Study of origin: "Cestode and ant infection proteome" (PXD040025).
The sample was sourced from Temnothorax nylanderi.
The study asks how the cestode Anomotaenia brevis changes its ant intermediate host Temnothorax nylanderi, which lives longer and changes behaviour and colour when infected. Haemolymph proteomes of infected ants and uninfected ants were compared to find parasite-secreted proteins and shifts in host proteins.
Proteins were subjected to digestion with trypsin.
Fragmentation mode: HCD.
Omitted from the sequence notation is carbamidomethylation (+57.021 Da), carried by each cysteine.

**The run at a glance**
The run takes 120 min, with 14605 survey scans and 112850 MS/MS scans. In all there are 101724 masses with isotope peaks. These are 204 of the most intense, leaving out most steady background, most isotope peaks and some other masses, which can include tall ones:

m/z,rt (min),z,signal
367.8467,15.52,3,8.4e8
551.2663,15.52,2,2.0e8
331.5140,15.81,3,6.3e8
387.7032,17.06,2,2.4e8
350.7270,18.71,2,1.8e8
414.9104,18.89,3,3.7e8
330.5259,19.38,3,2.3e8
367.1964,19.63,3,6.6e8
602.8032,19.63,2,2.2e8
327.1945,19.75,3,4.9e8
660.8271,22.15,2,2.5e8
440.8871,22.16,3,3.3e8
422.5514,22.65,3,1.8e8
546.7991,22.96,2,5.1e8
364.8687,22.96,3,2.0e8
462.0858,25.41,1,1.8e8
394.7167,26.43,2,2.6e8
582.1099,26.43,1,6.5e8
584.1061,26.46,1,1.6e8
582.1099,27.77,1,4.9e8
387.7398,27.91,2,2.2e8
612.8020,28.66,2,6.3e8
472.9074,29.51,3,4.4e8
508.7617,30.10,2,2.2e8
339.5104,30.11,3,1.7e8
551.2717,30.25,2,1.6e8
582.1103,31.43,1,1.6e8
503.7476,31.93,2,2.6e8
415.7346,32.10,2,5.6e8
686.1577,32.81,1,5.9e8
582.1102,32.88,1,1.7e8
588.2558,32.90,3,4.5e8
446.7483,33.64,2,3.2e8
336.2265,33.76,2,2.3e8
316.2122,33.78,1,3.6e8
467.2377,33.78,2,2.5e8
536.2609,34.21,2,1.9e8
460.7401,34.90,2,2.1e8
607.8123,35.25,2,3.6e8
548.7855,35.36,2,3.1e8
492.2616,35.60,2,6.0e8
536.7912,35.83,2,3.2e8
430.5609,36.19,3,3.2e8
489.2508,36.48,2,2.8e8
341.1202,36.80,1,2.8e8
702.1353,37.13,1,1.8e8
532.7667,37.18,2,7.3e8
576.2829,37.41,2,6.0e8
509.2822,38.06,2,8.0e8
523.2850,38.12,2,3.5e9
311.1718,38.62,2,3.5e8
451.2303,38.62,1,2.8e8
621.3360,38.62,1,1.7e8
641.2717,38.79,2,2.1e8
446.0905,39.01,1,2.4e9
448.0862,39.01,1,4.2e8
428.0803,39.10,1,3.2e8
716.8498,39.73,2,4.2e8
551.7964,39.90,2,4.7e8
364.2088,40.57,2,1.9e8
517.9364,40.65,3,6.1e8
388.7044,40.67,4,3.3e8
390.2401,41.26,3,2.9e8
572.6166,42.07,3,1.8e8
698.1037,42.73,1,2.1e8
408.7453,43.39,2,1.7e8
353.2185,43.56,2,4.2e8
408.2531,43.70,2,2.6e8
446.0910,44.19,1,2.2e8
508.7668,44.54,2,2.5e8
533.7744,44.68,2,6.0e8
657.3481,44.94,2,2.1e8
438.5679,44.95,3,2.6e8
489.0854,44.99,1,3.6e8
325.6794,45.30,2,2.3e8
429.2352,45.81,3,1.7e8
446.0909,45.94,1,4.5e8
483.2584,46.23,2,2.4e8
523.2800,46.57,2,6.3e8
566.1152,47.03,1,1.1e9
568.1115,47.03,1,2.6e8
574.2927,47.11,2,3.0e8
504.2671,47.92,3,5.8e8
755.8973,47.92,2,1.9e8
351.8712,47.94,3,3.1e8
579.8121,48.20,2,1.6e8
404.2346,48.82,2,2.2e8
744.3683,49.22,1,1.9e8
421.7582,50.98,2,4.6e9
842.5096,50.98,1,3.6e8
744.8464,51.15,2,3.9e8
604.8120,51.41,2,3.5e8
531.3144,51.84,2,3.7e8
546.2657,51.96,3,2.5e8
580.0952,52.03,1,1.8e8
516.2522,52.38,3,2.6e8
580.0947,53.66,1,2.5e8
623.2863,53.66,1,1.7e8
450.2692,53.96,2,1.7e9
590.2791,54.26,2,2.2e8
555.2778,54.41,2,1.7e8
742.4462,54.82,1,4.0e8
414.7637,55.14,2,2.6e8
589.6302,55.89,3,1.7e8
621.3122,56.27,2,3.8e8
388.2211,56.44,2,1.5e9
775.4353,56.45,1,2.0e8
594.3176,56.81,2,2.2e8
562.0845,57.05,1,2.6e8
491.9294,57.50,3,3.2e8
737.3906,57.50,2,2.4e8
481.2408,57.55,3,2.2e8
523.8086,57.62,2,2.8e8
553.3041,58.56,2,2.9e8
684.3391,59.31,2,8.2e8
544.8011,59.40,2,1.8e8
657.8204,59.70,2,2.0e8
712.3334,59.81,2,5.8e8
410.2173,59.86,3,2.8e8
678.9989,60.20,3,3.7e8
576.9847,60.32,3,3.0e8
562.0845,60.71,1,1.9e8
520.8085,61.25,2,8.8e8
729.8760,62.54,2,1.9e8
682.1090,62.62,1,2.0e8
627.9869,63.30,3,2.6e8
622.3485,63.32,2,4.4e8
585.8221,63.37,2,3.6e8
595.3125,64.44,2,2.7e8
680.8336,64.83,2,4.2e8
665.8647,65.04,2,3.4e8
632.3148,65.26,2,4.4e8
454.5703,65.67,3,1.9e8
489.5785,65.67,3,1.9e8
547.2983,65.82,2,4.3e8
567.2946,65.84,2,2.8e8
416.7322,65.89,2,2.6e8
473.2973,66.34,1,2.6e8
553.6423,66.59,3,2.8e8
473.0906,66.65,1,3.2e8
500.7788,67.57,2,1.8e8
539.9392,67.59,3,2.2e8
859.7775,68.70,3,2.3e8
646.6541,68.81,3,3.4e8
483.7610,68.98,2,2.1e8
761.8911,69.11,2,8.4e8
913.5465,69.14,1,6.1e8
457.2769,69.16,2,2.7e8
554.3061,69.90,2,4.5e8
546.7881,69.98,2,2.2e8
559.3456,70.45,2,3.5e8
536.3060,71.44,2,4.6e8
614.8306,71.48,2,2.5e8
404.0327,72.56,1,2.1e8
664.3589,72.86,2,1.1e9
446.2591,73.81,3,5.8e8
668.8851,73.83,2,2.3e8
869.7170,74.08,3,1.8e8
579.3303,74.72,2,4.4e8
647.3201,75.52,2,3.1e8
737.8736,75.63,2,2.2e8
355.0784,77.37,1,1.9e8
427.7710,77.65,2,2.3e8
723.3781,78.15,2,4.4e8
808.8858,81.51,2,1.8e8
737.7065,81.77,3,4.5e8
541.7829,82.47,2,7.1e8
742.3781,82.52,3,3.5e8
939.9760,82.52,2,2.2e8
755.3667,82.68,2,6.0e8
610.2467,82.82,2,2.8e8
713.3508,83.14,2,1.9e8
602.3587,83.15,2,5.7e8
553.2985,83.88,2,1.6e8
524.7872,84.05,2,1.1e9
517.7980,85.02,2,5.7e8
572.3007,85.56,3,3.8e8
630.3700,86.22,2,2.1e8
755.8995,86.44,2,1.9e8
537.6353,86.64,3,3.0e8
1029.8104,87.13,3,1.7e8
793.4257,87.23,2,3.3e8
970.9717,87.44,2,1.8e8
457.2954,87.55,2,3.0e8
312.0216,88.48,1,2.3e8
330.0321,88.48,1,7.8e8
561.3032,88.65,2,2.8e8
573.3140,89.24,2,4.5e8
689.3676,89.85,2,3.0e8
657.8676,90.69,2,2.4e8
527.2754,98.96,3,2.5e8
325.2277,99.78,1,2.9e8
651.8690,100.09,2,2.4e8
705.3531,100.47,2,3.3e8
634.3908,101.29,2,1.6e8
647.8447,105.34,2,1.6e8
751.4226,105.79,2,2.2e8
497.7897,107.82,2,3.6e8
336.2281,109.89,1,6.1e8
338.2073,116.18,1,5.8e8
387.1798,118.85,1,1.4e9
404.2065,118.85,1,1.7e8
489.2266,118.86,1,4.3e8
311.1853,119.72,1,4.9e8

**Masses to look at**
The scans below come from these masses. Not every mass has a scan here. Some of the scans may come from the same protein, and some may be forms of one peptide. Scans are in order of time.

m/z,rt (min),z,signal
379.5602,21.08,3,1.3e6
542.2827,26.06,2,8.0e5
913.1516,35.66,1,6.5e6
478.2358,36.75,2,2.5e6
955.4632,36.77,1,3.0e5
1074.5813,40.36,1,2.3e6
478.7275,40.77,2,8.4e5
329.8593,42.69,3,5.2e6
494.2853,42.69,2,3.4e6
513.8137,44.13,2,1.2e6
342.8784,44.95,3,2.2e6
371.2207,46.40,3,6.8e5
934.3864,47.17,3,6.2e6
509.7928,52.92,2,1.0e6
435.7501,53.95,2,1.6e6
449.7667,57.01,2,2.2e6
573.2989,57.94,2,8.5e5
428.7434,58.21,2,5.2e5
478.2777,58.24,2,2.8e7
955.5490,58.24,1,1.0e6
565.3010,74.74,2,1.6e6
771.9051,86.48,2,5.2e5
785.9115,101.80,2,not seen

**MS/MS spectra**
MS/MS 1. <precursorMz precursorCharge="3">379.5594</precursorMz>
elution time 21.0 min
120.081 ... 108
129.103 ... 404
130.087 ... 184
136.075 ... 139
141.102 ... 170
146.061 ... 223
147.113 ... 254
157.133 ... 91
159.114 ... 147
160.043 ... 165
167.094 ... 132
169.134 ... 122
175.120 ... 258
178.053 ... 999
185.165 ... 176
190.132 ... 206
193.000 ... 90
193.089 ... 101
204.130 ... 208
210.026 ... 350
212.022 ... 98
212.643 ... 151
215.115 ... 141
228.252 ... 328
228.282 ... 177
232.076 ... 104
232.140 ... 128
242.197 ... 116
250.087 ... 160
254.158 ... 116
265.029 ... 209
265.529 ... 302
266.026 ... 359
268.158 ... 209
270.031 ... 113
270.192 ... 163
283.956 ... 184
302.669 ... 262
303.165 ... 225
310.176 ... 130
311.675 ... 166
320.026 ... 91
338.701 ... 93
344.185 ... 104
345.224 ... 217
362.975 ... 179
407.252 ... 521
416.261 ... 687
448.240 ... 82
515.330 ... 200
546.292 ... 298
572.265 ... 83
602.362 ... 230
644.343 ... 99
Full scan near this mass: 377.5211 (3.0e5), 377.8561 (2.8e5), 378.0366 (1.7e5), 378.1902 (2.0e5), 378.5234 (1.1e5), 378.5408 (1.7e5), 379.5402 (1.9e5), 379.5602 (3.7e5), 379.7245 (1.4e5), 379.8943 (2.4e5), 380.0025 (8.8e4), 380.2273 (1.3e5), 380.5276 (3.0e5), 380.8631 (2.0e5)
Proposed peptide: RIHQSVAIGR (99%)
Peaks accounted for: 175.12 y1; 232.14 y2; 345.22 y3; 416.26 y4; 515.33 y5; 602.36 y6; 270.19 b2; 407.25 b3; 204.13 b3(2+); 268.16 b4(2+); 311.68 b5(2+); 215.12 y2-NH3; 302.67 b5-H2O(2+); 303.17 b5-NH3(2+); 242.20 a2

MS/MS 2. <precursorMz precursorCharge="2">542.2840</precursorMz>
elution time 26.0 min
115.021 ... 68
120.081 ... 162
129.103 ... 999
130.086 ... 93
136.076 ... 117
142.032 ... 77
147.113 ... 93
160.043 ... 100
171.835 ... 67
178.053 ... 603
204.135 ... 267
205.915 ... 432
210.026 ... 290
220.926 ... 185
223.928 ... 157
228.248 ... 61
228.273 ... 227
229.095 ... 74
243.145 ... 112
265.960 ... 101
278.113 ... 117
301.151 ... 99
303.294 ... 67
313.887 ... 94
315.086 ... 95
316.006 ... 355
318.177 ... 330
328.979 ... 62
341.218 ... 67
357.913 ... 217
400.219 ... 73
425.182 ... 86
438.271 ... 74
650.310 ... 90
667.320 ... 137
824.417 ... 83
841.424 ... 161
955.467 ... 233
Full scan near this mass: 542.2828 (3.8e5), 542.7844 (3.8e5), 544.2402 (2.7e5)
Proposed peptide: KNGGYFVNGK (95%)
Peaks accounted for: 147.11 y1; 204.14 y2; 318.18 y3; 841.42 y8; 955.47 y9; 243.15 b2; 667.32 b6; 129.10 y1-H2O; 130.09 y1-NH3; 301.15 y3-NH3; 400.22 y4-NH3; 229.10 int NGG; 278.11 int GGY; 425.18 int GGYF; 120.08 imm. F; 136.08 imm. Y

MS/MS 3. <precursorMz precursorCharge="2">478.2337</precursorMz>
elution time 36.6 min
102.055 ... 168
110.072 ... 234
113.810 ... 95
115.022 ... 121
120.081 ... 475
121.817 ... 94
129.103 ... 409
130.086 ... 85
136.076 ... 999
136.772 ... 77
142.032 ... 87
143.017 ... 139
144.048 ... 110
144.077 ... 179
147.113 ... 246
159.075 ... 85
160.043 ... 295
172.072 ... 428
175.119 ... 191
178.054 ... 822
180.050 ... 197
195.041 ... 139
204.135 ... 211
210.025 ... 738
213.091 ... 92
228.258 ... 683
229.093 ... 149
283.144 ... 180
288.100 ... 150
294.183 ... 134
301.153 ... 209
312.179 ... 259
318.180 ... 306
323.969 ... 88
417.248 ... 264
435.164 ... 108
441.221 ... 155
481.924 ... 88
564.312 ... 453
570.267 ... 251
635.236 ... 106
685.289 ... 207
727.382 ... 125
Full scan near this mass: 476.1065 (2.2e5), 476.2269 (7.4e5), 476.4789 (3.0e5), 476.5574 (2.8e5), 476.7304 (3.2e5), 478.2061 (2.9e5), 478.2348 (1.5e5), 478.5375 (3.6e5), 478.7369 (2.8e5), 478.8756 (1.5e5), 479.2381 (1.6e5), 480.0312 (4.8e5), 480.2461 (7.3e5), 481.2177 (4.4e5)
Compared with scan 2, this peptide measures about 128.10 Da lighter. Recurring here: scan 2's y1, y2 and y3.
Proposed peptide: NGGYFVNGK (99%)
Peaks accounted for: 147.11 y1; 204.14 y2; 318.18 y3; 417.25 y4; 564.31 y5; 727.38 y6; 172.07 b2; 229.09 b3; 129.10 y1-H2O; 130.09 y1-NH3; 301.15 y3-NH3; 144.08 a2; 120.08 imm. F; 136.08 imm. Y

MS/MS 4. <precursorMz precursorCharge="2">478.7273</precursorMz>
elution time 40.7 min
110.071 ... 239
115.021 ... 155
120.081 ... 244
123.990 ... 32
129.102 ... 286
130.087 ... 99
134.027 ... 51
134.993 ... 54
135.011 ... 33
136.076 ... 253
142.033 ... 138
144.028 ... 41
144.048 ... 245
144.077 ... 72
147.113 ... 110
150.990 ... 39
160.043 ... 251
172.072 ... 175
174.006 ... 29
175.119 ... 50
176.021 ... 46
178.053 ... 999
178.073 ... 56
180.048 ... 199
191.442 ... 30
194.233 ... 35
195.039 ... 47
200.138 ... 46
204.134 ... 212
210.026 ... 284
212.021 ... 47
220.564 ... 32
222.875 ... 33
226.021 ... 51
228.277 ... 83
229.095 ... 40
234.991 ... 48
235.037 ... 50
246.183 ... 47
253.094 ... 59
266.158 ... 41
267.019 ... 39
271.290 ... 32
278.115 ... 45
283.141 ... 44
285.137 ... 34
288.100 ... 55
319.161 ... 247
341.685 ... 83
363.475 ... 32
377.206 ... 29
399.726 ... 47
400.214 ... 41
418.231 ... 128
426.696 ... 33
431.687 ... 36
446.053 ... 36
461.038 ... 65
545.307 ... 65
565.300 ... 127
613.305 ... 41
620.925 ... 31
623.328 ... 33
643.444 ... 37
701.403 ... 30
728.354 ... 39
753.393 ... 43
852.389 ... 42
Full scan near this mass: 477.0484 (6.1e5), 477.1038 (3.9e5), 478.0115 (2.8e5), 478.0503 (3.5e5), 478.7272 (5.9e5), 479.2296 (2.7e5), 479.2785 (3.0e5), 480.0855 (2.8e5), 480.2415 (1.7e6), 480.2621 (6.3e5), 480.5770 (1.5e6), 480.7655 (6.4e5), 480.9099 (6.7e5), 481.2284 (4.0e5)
Compared with scan 3, the neutral mass is about 0.99 Da heavier. Recurring here: that scan's b2, b3, y1 and y2. Shifted by that mass: that scan's y3 to 319.16, y4 to 418.23, y5 to 565.30, y6 to 728.35.
Proposed peptide: NGGYFVN[Deamidated]GK (99%)
Peaks accounted for: 147.11 y1; 204.13 y2; 319.16 y3; 418.23 y4; 565.30 y5; 728.35 y6; 172.07 b2; 229.10 b3; 129.10 y1-H2O; 130.09 y1-NH3; 144.08 a2; 278.12 int GGY; 120.08 imm. F; 136.08 imm. Y

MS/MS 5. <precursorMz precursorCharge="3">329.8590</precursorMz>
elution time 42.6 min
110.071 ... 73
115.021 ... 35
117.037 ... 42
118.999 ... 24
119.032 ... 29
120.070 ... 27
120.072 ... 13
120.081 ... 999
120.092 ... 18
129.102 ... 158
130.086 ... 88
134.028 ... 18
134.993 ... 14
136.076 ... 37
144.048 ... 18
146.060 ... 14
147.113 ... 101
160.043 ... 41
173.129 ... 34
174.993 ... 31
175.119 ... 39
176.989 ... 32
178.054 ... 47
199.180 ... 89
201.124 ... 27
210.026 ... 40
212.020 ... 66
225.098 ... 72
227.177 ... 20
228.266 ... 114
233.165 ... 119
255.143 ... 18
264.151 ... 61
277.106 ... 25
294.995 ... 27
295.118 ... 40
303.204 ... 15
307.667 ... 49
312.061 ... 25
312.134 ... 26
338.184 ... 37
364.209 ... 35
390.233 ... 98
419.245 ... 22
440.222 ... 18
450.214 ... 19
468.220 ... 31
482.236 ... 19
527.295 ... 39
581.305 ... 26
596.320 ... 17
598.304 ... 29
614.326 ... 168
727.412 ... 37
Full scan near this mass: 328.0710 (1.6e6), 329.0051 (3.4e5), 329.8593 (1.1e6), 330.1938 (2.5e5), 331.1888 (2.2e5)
Proposed peptide: FLLSHSGVK (99%)
Peaks accounted for: 147.11 y1; 303.20 y3; 390.23 y4; 527.30 y5; 264.15 y5(2+); 614.33 y6; 307.67 y6(2+); 727.41 y7; 364.21 y7(2+); 129.10 y1-H2O; 130.09 y1-NH3; 255.14 y5-H2O(2+); 596.32 y6-H2O; 233.17 a2; 173.13 int LS-CO; 199.18 int LL-CO; 201.12 int LS; 225.10 int SH; 227.18 int LL; 312.13 int SHS; 338.18 int LSH; 110.07 imm. H; 120.08 imm. F

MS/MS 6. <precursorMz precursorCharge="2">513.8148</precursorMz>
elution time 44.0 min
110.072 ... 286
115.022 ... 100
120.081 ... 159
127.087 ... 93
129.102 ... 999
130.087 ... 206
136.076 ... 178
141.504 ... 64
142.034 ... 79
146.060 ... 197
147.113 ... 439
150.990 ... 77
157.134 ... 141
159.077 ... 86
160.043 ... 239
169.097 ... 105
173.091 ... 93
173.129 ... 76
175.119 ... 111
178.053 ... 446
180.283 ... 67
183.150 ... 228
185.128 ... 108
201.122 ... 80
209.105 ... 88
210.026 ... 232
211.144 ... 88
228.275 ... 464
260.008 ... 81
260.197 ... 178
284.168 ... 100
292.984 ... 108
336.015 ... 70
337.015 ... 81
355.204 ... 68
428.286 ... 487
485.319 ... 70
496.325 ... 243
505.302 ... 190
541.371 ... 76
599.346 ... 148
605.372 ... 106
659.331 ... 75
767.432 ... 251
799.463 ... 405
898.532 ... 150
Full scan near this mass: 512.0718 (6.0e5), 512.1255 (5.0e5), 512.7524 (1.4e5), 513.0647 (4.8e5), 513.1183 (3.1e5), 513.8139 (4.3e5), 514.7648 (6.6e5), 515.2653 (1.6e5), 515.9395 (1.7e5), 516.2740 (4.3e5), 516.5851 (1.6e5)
Proposed peptide: KVEEIPAIK (60%); KVEELPAIK (35%)
Fragments explained for the first candidate: 147.11 y1; 260.20 y2; 428.29 y4; 541.37 y5; 799.46 y7; 898.53 y8; 599.35 b5; 767.43 b7; 129.10 y1-H2O; 130.09 y1-NH3; 211.14 b2-NH3; 505.30 prec-NH3(2+)

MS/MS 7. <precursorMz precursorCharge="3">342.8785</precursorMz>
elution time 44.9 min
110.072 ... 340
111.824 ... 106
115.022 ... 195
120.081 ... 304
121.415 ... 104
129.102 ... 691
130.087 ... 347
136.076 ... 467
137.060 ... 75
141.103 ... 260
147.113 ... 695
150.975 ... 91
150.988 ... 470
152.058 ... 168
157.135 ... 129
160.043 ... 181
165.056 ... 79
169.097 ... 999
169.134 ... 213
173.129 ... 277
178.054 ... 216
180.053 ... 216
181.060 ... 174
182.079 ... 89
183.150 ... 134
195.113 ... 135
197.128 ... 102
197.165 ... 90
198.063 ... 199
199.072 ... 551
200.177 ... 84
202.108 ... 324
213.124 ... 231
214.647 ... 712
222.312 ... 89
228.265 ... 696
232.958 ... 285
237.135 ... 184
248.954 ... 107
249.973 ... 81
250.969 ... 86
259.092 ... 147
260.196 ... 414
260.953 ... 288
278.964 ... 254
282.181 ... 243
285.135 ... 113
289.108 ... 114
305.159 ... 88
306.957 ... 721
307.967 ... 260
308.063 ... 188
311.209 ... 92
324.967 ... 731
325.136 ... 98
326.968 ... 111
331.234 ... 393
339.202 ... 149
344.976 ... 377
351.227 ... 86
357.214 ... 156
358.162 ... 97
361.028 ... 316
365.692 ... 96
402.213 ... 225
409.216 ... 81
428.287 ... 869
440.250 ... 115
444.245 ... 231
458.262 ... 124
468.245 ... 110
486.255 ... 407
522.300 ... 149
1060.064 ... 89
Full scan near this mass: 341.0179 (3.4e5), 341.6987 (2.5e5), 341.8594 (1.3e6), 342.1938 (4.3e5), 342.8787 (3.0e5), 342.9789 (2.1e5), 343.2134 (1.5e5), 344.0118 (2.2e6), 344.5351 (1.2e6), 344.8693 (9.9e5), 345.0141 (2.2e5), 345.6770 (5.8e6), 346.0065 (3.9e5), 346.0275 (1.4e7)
Proposed peptide: KVEEIPAIK (60%); KVEELPAIK (35%)
Fragments explained for the first candidate: 147.11 y1; 260.20 y2; 331.23 y3; 428.29 y4; 214.65 y4(2+); 357.21 b3; 486.26 b4; 129.10 y1-H2O; 130.09 y1-NH3; 339.20 b3-H2O; 468.25 b4-H2O; 200.18 a2; 458.26 a4; 282.18 int IPA; 358.16 int VEE

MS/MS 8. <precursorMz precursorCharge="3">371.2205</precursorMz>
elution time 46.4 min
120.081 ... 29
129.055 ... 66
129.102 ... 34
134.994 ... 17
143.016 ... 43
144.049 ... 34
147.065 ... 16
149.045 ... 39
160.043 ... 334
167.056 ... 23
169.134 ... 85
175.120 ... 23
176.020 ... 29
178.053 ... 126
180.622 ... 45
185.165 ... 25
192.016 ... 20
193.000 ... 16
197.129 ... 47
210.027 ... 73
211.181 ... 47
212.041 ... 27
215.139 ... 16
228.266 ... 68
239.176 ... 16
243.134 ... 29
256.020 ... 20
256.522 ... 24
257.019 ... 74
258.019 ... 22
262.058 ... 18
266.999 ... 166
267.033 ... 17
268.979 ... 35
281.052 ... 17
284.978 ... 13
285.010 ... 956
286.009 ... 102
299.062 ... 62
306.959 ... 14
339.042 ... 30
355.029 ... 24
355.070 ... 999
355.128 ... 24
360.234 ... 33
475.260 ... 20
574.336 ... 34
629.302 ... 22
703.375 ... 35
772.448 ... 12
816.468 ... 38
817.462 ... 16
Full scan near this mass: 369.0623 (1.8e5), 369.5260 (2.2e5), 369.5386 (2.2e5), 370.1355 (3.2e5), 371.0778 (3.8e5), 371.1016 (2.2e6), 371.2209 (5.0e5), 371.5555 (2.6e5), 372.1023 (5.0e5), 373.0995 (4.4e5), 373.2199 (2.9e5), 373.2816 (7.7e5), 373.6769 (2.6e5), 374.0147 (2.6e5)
Proposed peptide: VPVLEVDGKR (90%)
Peaks accounted for: 175.12 y1; 360.23 y3; 180.62 y3(2+); 475.26 y4; 574.34 y5; 703.38 y6; 816.47 y7; 197.13 b2; 169.13 a2

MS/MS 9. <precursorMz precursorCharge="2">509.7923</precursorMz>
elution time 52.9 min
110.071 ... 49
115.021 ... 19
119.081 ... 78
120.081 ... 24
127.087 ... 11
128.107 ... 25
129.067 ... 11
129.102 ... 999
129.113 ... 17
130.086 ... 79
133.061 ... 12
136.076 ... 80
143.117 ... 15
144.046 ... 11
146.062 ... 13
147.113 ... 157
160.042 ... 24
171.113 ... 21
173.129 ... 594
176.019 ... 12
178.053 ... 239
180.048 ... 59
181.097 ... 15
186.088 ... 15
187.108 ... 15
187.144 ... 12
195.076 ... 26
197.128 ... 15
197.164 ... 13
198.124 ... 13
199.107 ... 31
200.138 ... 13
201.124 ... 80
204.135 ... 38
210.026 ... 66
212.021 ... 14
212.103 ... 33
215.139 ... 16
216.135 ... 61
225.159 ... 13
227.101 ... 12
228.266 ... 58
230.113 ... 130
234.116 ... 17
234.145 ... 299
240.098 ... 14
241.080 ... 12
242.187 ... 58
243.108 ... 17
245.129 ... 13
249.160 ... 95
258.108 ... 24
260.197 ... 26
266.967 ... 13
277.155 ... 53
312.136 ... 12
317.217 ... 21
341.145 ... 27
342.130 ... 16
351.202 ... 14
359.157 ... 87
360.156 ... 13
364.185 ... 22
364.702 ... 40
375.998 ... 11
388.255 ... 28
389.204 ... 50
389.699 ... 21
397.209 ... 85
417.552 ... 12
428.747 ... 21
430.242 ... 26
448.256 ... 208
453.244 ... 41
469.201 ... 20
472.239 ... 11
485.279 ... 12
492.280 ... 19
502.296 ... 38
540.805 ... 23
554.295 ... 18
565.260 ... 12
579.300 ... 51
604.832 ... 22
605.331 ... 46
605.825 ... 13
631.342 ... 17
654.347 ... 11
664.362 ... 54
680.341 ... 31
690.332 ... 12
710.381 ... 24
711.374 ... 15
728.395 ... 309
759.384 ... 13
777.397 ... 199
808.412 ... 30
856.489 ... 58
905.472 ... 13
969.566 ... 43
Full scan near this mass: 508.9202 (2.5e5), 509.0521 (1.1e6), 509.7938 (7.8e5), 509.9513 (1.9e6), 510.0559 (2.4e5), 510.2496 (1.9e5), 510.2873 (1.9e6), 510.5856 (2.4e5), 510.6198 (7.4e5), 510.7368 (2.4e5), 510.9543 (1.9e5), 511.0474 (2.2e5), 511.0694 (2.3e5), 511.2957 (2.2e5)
Proposed peptide: LKPTMPFGK (70%); IKPTMPFGK (25%)
Fragments explained for the first candidate: 147.11 y1; 204.14 y2; 351.20 y3; 448.26 y4; 579.30 y5; 680.34 y6; 777.40 y7; 389.20 y7(2+); 242.19 b2; 129.10 y1-H2O; 130.09 y1-NH3; 187.11 y2-NH3; 430.24 y4-H2O; 759.38 y7-H2O; 225.16 b2-NH3; 120.08 imm. F
Another precursor seems to contribute: SLTQELKPENAGLK, 3+, precursor 509.95. Ions: 201.12 b2; 260.20 y2; 317.22 y3; 388.26 y4; 502.30 y5; 631.34 y6; 728.40 y7; 856.49 y8

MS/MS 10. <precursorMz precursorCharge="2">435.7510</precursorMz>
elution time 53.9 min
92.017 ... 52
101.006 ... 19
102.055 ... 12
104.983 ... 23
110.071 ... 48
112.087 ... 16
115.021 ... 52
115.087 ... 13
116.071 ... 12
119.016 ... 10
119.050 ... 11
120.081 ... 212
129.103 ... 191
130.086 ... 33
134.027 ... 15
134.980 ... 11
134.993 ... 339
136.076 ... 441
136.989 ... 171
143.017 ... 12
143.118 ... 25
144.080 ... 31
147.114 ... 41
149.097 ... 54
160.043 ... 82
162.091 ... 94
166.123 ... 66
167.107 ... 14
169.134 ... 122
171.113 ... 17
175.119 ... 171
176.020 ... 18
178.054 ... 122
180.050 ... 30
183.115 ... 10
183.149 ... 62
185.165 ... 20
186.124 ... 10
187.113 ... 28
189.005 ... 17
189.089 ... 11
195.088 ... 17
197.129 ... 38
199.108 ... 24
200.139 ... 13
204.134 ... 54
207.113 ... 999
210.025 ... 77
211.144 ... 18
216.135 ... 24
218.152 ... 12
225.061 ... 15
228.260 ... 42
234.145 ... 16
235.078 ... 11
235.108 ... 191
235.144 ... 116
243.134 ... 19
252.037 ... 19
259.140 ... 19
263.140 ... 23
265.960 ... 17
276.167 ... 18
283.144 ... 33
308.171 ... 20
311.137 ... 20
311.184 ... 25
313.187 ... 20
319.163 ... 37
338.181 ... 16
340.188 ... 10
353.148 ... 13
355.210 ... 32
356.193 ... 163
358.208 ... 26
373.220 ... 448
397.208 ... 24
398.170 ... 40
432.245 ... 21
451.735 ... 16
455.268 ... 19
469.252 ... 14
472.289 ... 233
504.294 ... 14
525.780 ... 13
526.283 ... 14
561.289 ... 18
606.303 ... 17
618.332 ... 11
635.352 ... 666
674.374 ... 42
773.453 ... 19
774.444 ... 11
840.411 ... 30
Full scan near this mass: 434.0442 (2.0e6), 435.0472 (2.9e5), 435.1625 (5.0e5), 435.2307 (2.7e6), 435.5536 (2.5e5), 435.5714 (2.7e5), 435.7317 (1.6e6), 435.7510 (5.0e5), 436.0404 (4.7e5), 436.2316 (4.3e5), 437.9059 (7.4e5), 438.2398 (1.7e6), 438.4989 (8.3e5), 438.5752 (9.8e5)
Proposed peptide: PVLEIDGK (90%)
Peaks accounted for: 147.11 y1; 204.13 y2; 319.16 y3; 432.25 y4; 561.29 y5; 674.37 y6; 773.45 y7; 197.13 b2; 129.10 y1-H2O; 130.09 y1-NH3; 186.12 y2-H2O; 169.13 a2; 102.06 imm. E

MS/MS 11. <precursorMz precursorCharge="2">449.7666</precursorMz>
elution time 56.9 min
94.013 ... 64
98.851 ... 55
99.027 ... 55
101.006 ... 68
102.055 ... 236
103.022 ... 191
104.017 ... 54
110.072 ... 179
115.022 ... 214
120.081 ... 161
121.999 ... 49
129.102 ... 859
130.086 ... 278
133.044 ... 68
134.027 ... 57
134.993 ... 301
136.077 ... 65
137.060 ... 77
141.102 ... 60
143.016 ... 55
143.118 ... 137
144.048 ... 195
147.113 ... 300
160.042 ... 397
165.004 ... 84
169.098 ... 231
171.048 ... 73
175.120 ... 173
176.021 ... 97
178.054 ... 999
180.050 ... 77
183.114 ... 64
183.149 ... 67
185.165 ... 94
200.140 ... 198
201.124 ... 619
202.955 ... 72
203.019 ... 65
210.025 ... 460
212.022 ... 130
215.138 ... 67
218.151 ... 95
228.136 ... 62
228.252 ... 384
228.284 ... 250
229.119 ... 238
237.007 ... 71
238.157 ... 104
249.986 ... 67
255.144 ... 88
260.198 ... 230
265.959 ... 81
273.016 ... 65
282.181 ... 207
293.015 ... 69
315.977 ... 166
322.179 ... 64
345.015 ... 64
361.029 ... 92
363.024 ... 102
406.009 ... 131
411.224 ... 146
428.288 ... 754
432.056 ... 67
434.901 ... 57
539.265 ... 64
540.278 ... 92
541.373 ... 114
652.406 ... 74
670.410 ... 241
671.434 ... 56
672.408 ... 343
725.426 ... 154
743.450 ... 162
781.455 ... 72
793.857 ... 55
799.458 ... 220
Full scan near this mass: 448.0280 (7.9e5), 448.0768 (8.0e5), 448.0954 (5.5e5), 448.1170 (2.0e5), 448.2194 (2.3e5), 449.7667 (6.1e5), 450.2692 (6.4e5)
Proposed peptide: VEEIPAIK (60%); VEELPAIK (35%)
Fragments explained for the first candidate: 147.11 y1; 260.20 y2; 428.29 y4; 541.37 y5; 670.41 y6; 799.46 y7; 229.12 b2; 129.10 y1-H2O; 130.09 y1-NH3; 652.41 y6-H2O; 781.46 y7-H2O; 201.12 a2; 282.18 int IPA; 411.22 int EIPA; 102.06 imm. E

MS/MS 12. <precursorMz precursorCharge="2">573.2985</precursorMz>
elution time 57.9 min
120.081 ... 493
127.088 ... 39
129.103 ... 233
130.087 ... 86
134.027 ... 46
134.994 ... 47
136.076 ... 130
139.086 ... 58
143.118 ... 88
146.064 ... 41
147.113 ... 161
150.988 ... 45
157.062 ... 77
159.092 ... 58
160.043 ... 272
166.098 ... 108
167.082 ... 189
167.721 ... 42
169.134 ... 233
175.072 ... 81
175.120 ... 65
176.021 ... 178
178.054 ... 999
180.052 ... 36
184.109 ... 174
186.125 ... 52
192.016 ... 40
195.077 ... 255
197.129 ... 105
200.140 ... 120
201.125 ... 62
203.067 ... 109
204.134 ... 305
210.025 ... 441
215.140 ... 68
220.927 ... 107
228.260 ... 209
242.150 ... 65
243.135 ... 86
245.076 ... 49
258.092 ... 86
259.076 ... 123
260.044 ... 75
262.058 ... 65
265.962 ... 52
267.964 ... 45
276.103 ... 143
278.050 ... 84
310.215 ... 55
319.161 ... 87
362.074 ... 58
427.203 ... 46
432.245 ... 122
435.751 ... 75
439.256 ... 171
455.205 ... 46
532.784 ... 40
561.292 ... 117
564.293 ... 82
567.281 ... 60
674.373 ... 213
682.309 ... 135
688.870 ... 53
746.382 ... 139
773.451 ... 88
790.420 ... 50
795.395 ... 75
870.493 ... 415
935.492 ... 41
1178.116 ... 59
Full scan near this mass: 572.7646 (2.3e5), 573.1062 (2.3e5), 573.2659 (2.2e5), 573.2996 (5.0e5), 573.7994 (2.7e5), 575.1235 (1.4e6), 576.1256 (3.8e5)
Relative to scan 10, the neutral mass is about 275.10 Da heavier. Shared peaks include that scan's y1, y2, y3, y4, y5, y6 and y7.
Proposed peptide: QM[Oxidation]PVLEIDGK (99%)
Peaks accounted for: 147.11 y1; 204.13 y2; 319.16 y3; 432.25 y4; 561.29 y5; 674.37 y6; 773.45 y7; 870.49 y8; 435.75 y8(2+); 276.10 b2; 129.10 y1-H2O; 130.09 y1-NH3; 186.13 y2-H2O; 258.09 b2-H2O; 259.08 b2-NH3; 455.21 b4-NH3; 935.49 b9-CH4SO; 564.29 prec-H2O(2+); 310.22 int PVL; 439.26 int PVLE

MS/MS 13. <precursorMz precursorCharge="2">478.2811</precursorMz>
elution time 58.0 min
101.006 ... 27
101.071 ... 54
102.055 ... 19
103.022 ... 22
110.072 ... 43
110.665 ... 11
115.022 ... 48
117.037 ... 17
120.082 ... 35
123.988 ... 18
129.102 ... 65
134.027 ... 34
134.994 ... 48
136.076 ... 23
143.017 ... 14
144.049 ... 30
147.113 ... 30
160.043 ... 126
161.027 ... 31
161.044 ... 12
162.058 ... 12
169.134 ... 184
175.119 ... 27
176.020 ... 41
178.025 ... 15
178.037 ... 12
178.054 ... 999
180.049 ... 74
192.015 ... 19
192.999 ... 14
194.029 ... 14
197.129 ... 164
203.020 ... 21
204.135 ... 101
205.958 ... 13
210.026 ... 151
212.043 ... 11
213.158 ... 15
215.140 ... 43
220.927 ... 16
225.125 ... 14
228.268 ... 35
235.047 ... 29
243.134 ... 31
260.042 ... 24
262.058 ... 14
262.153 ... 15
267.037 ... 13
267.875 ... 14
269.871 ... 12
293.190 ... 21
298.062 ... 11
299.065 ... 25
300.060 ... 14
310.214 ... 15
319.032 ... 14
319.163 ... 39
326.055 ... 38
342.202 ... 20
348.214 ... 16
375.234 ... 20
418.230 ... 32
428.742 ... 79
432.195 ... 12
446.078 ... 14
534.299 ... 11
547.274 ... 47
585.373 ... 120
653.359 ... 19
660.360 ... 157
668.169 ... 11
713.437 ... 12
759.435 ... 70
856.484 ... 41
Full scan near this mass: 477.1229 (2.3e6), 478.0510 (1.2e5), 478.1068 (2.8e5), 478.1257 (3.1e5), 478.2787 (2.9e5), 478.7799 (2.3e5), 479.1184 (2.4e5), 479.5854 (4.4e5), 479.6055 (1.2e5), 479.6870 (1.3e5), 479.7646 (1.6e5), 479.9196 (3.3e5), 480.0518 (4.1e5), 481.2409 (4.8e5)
Compared with scan 8, this peptide measures about 156.09 Da lighter. Shared peaks include scan 8's b2. Shifted by that mass: that scan's y4 to 319.16 (y3 here), y6 to 547.27 (y5 here), y7 to 660.36 (y6 here).
Proposed peptide: VPVLEVDGK (90%)
Peaks accounted for: 147.11 y1; 204.14 y2; 319.16 y3; 418.23 y4; 547.27 y5; 660.36 y6; 759.44 y7; 856.48 y8; 428.74 y8(2+); 197.13 b2; 129.10 y1-H2O; 169.13 a2; 310.21 int PVL; 342.20 int VLE; 102.06 imm. E

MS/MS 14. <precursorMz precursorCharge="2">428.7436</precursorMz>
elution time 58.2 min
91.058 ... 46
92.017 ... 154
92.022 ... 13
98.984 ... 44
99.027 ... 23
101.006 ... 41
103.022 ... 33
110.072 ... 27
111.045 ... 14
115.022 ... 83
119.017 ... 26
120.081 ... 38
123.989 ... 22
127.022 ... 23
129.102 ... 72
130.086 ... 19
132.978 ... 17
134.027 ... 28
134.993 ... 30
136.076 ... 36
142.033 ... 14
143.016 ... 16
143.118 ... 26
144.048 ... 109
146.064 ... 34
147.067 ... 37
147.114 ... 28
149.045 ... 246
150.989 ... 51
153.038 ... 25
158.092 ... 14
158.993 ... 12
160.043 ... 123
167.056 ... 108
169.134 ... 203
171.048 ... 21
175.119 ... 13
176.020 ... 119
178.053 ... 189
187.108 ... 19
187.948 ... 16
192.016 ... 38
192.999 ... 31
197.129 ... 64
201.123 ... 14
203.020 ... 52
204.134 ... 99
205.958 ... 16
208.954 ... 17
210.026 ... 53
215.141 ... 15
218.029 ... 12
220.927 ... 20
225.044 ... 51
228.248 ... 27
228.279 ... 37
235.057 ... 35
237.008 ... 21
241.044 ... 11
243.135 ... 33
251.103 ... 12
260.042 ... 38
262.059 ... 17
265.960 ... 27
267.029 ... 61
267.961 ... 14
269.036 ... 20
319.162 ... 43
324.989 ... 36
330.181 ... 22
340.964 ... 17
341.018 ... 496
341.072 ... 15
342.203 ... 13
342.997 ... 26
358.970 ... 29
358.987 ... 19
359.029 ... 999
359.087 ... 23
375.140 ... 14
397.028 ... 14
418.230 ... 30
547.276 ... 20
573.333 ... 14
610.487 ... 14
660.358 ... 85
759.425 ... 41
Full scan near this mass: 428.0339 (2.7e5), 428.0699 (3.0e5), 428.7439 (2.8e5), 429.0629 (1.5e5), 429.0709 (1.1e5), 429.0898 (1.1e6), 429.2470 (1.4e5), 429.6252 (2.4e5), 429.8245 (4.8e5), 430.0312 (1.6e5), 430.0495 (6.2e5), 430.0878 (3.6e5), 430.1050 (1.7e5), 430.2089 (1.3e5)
Compared with scan 13, this peptide measures about 99.07 Da lighter. The two peak together, so the shorter may have broken off the longer in the ion source. Shared peaks include scan 13's y1, y2, y3, y4, y5, y6 and y7.
Proposed peptide: PVLEVDGK (90%)
Peaks accounted for: 147.11 y1; 204.13 y2; 319.16 y3; 418.23 y4; 547.28 y5; 660.36 y6; 759.43 y7; 197.13 b2; 129.10 y1-H2O; 130.09 y1-NH3; 187.11 y2-NH3; 169.13 a2

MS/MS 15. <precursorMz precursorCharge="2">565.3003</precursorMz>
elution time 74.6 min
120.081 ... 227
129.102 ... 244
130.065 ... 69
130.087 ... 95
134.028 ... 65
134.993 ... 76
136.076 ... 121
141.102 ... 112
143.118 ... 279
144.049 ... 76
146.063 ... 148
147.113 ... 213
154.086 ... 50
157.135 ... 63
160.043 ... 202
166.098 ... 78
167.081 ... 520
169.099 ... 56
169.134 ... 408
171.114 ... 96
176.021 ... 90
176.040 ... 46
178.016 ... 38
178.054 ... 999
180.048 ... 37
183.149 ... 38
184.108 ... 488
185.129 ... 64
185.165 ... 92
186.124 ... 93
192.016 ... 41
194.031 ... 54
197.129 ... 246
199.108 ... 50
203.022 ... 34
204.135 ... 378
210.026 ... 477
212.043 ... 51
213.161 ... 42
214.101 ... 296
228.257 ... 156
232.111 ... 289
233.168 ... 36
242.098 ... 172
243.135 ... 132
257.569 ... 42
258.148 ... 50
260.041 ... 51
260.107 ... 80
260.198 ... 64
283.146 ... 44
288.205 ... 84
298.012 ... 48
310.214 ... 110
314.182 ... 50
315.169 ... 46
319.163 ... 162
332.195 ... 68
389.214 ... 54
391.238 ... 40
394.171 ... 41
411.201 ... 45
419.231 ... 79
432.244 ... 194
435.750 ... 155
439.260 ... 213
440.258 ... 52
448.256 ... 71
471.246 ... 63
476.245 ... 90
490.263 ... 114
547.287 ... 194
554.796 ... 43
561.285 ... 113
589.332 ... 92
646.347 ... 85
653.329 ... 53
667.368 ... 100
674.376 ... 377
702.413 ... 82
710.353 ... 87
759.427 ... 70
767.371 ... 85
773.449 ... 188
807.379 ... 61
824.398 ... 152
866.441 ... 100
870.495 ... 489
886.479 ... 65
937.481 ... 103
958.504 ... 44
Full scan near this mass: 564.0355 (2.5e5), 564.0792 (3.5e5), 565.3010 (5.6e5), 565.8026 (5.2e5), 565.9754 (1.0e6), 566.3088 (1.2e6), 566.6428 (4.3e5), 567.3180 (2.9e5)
Compared with scan 12, the neutral mass is about 16.00 Da lighter. Shared peaks include that scan's y2, y3, y4, y5, y6, y7, y8 and y8(2+). Moved by the same mass: scan 12's b2 to 260.11.
Proposed peptide: QMPVLEIDGK (99%)
Peaks accounted for: 147.11 y1; 204.14 y2; 319.16 y3; 432.24 y4; 561.29 y5; 674.38 y6; 773.45 y7; 870.50 y8; 435.75 y8(2+); 260.11 b2; 129.10 y1-H2O; 130.09 y1-NH3; 186.12 y2-H2O; 242.10 b2-H2O; 232.11 a2; 310.21 int PVL; 471.25 int LEID; 667.37 int PVLEID

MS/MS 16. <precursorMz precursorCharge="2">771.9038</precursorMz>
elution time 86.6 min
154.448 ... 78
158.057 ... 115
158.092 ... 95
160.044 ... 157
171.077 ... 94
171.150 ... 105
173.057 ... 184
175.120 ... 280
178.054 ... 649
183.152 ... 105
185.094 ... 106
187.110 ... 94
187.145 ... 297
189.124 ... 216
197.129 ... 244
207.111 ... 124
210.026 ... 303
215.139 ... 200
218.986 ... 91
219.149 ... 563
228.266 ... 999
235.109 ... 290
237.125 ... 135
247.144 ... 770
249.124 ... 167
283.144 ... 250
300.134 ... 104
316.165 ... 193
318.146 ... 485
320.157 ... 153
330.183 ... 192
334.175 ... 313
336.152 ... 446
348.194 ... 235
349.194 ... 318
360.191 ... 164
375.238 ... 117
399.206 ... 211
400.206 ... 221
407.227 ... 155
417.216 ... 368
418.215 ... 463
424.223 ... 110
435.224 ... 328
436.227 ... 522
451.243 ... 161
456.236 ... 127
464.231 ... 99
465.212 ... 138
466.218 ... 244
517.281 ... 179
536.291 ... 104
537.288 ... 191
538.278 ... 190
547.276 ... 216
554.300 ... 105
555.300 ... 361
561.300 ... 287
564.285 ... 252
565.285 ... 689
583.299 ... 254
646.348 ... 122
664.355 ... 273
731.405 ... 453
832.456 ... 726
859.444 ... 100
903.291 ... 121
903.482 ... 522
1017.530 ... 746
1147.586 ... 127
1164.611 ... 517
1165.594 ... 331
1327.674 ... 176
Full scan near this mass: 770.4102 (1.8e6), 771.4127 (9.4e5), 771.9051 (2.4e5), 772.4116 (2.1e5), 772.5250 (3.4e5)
Proposed peptide: LTYFNATGLGESIR via the M+1 peak (99%)
Peaks accounted for: 175.12 y1; 375.24 y3; 561.30 y5; 731.41 y7; 832.46 y8; 903.48 y9; 1017.53 y10; 1164.61 y11; 1327.67 y12; 215.14 b2; 158.09 y1-NH3; 1147.59 y11-NH3; 197.13 b2-H2O; 360.19 b3-H2O; 187.15 a2

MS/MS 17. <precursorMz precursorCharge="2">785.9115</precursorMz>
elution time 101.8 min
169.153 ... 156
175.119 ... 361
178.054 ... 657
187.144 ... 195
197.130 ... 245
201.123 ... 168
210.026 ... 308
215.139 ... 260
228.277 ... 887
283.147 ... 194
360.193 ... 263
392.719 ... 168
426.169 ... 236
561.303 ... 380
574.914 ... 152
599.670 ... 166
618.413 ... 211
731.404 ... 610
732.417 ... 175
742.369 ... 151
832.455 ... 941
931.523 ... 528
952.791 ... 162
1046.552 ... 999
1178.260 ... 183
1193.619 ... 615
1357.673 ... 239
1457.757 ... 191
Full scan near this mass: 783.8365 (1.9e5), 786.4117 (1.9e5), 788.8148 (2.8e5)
Proposed peptide: LTYFDVTGLGESLR (99%)
Peaks accounted for: 175.12 y1; 561.30 y5; 731.40 y7; 832.46 y8; 931.52 y9; 1046.55 y10; 1193.62 y11; 215.14 b2; 197.13 b2-H2O; 360.19 b3-H2O; 187.14 a2; 201.12 int VT; 426.17 int YFD

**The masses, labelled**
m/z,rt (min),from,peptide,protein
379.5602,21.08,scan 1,RIHQSVAIGR,glutathione transferase (A0A6J1PMX0)
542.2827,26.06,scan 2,KNGGYFVNGK,glutathione transferase (A0A6J1PMX0)
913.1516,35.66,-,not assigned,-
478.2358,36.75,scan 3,NGGYFVNGK,glutathione transferase (A0A6J1PMX0)
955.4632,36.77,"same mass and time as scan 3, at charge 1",NGGYFVNGK,glutathione transferase (A0A6J1PMX0)
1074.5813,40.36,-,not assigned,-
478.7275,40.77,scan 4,NGGYFVN[Deamidated]GK,glutathione transferase (A0A6J1PMX0)
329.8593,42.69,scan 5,FLLSHSGVK,glutathione transferase (A0A6J1PMX0)
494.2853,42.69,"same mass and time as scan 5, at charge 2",FLLSHSGVK,glutathione transferase (A0A6J1PMX0)
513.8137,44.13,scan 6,KVEEIPAIK (I or L uncertain),glutathione transferase (A0A6J1PMX0)
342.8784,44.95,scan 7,KVEEIPAIK (I or L uncertain),glutathione transferase (A0A6J1PMX0)
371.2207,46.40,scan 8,VPVLEVDGKR,glutathione transferase (A0A6J1PMX0)
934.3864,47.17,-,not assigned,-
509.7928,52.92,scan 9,LKPTMPFGK (I or L uncertain),glutathione transferase (A0A6J1PMX0)
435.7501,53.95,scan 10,PVLEIDGK,glutathione transferase (A0A6J1PMX0)
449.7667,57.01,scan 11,VEEIPAIK (I or L uncertain),glutathione transferase (A0A6J1PMX0)
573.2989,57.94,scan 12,QM[Oxidation]PVLEIDGK,glutathione transferase (A0A6J1PMX0)
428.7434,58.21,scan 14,PVLEVDGK,glutathione transferase (A0A6J1PMX0)
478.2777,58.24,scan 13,VPVLEVDGK,glutathione transferase (A0A6J1PMX0)
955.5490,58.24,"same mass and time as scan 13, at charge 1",VPVLEVDGK,glutathione transferase (A0A6J1PMX0)
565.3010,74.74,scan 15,QMPVLEIDGK,glutathione transferase (A0A6J1PMX0)
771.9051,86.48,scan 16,LTYFNATGLGESIR via the M+1 peak,glutathione transferase (A0A6J1PMX0)
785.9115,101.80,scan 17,LTYFDVTGLGESLR,glutathione transferase (A0A6J1PMX0)

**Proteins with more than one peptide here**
- Scans 1, 2, 3, 4, 5, 6, 7, 8, 9, 10, 11, 12, 13, 14, 15, 16 and 17: 14 peptides of glutathione transferase (LOC112454065, A0A6J1PMX0, Temnothorax curvispinosus). These scans cover residues 42-69, 179-187, 207-229, 251-260, 339-348 and 458-471 of its 654 residues.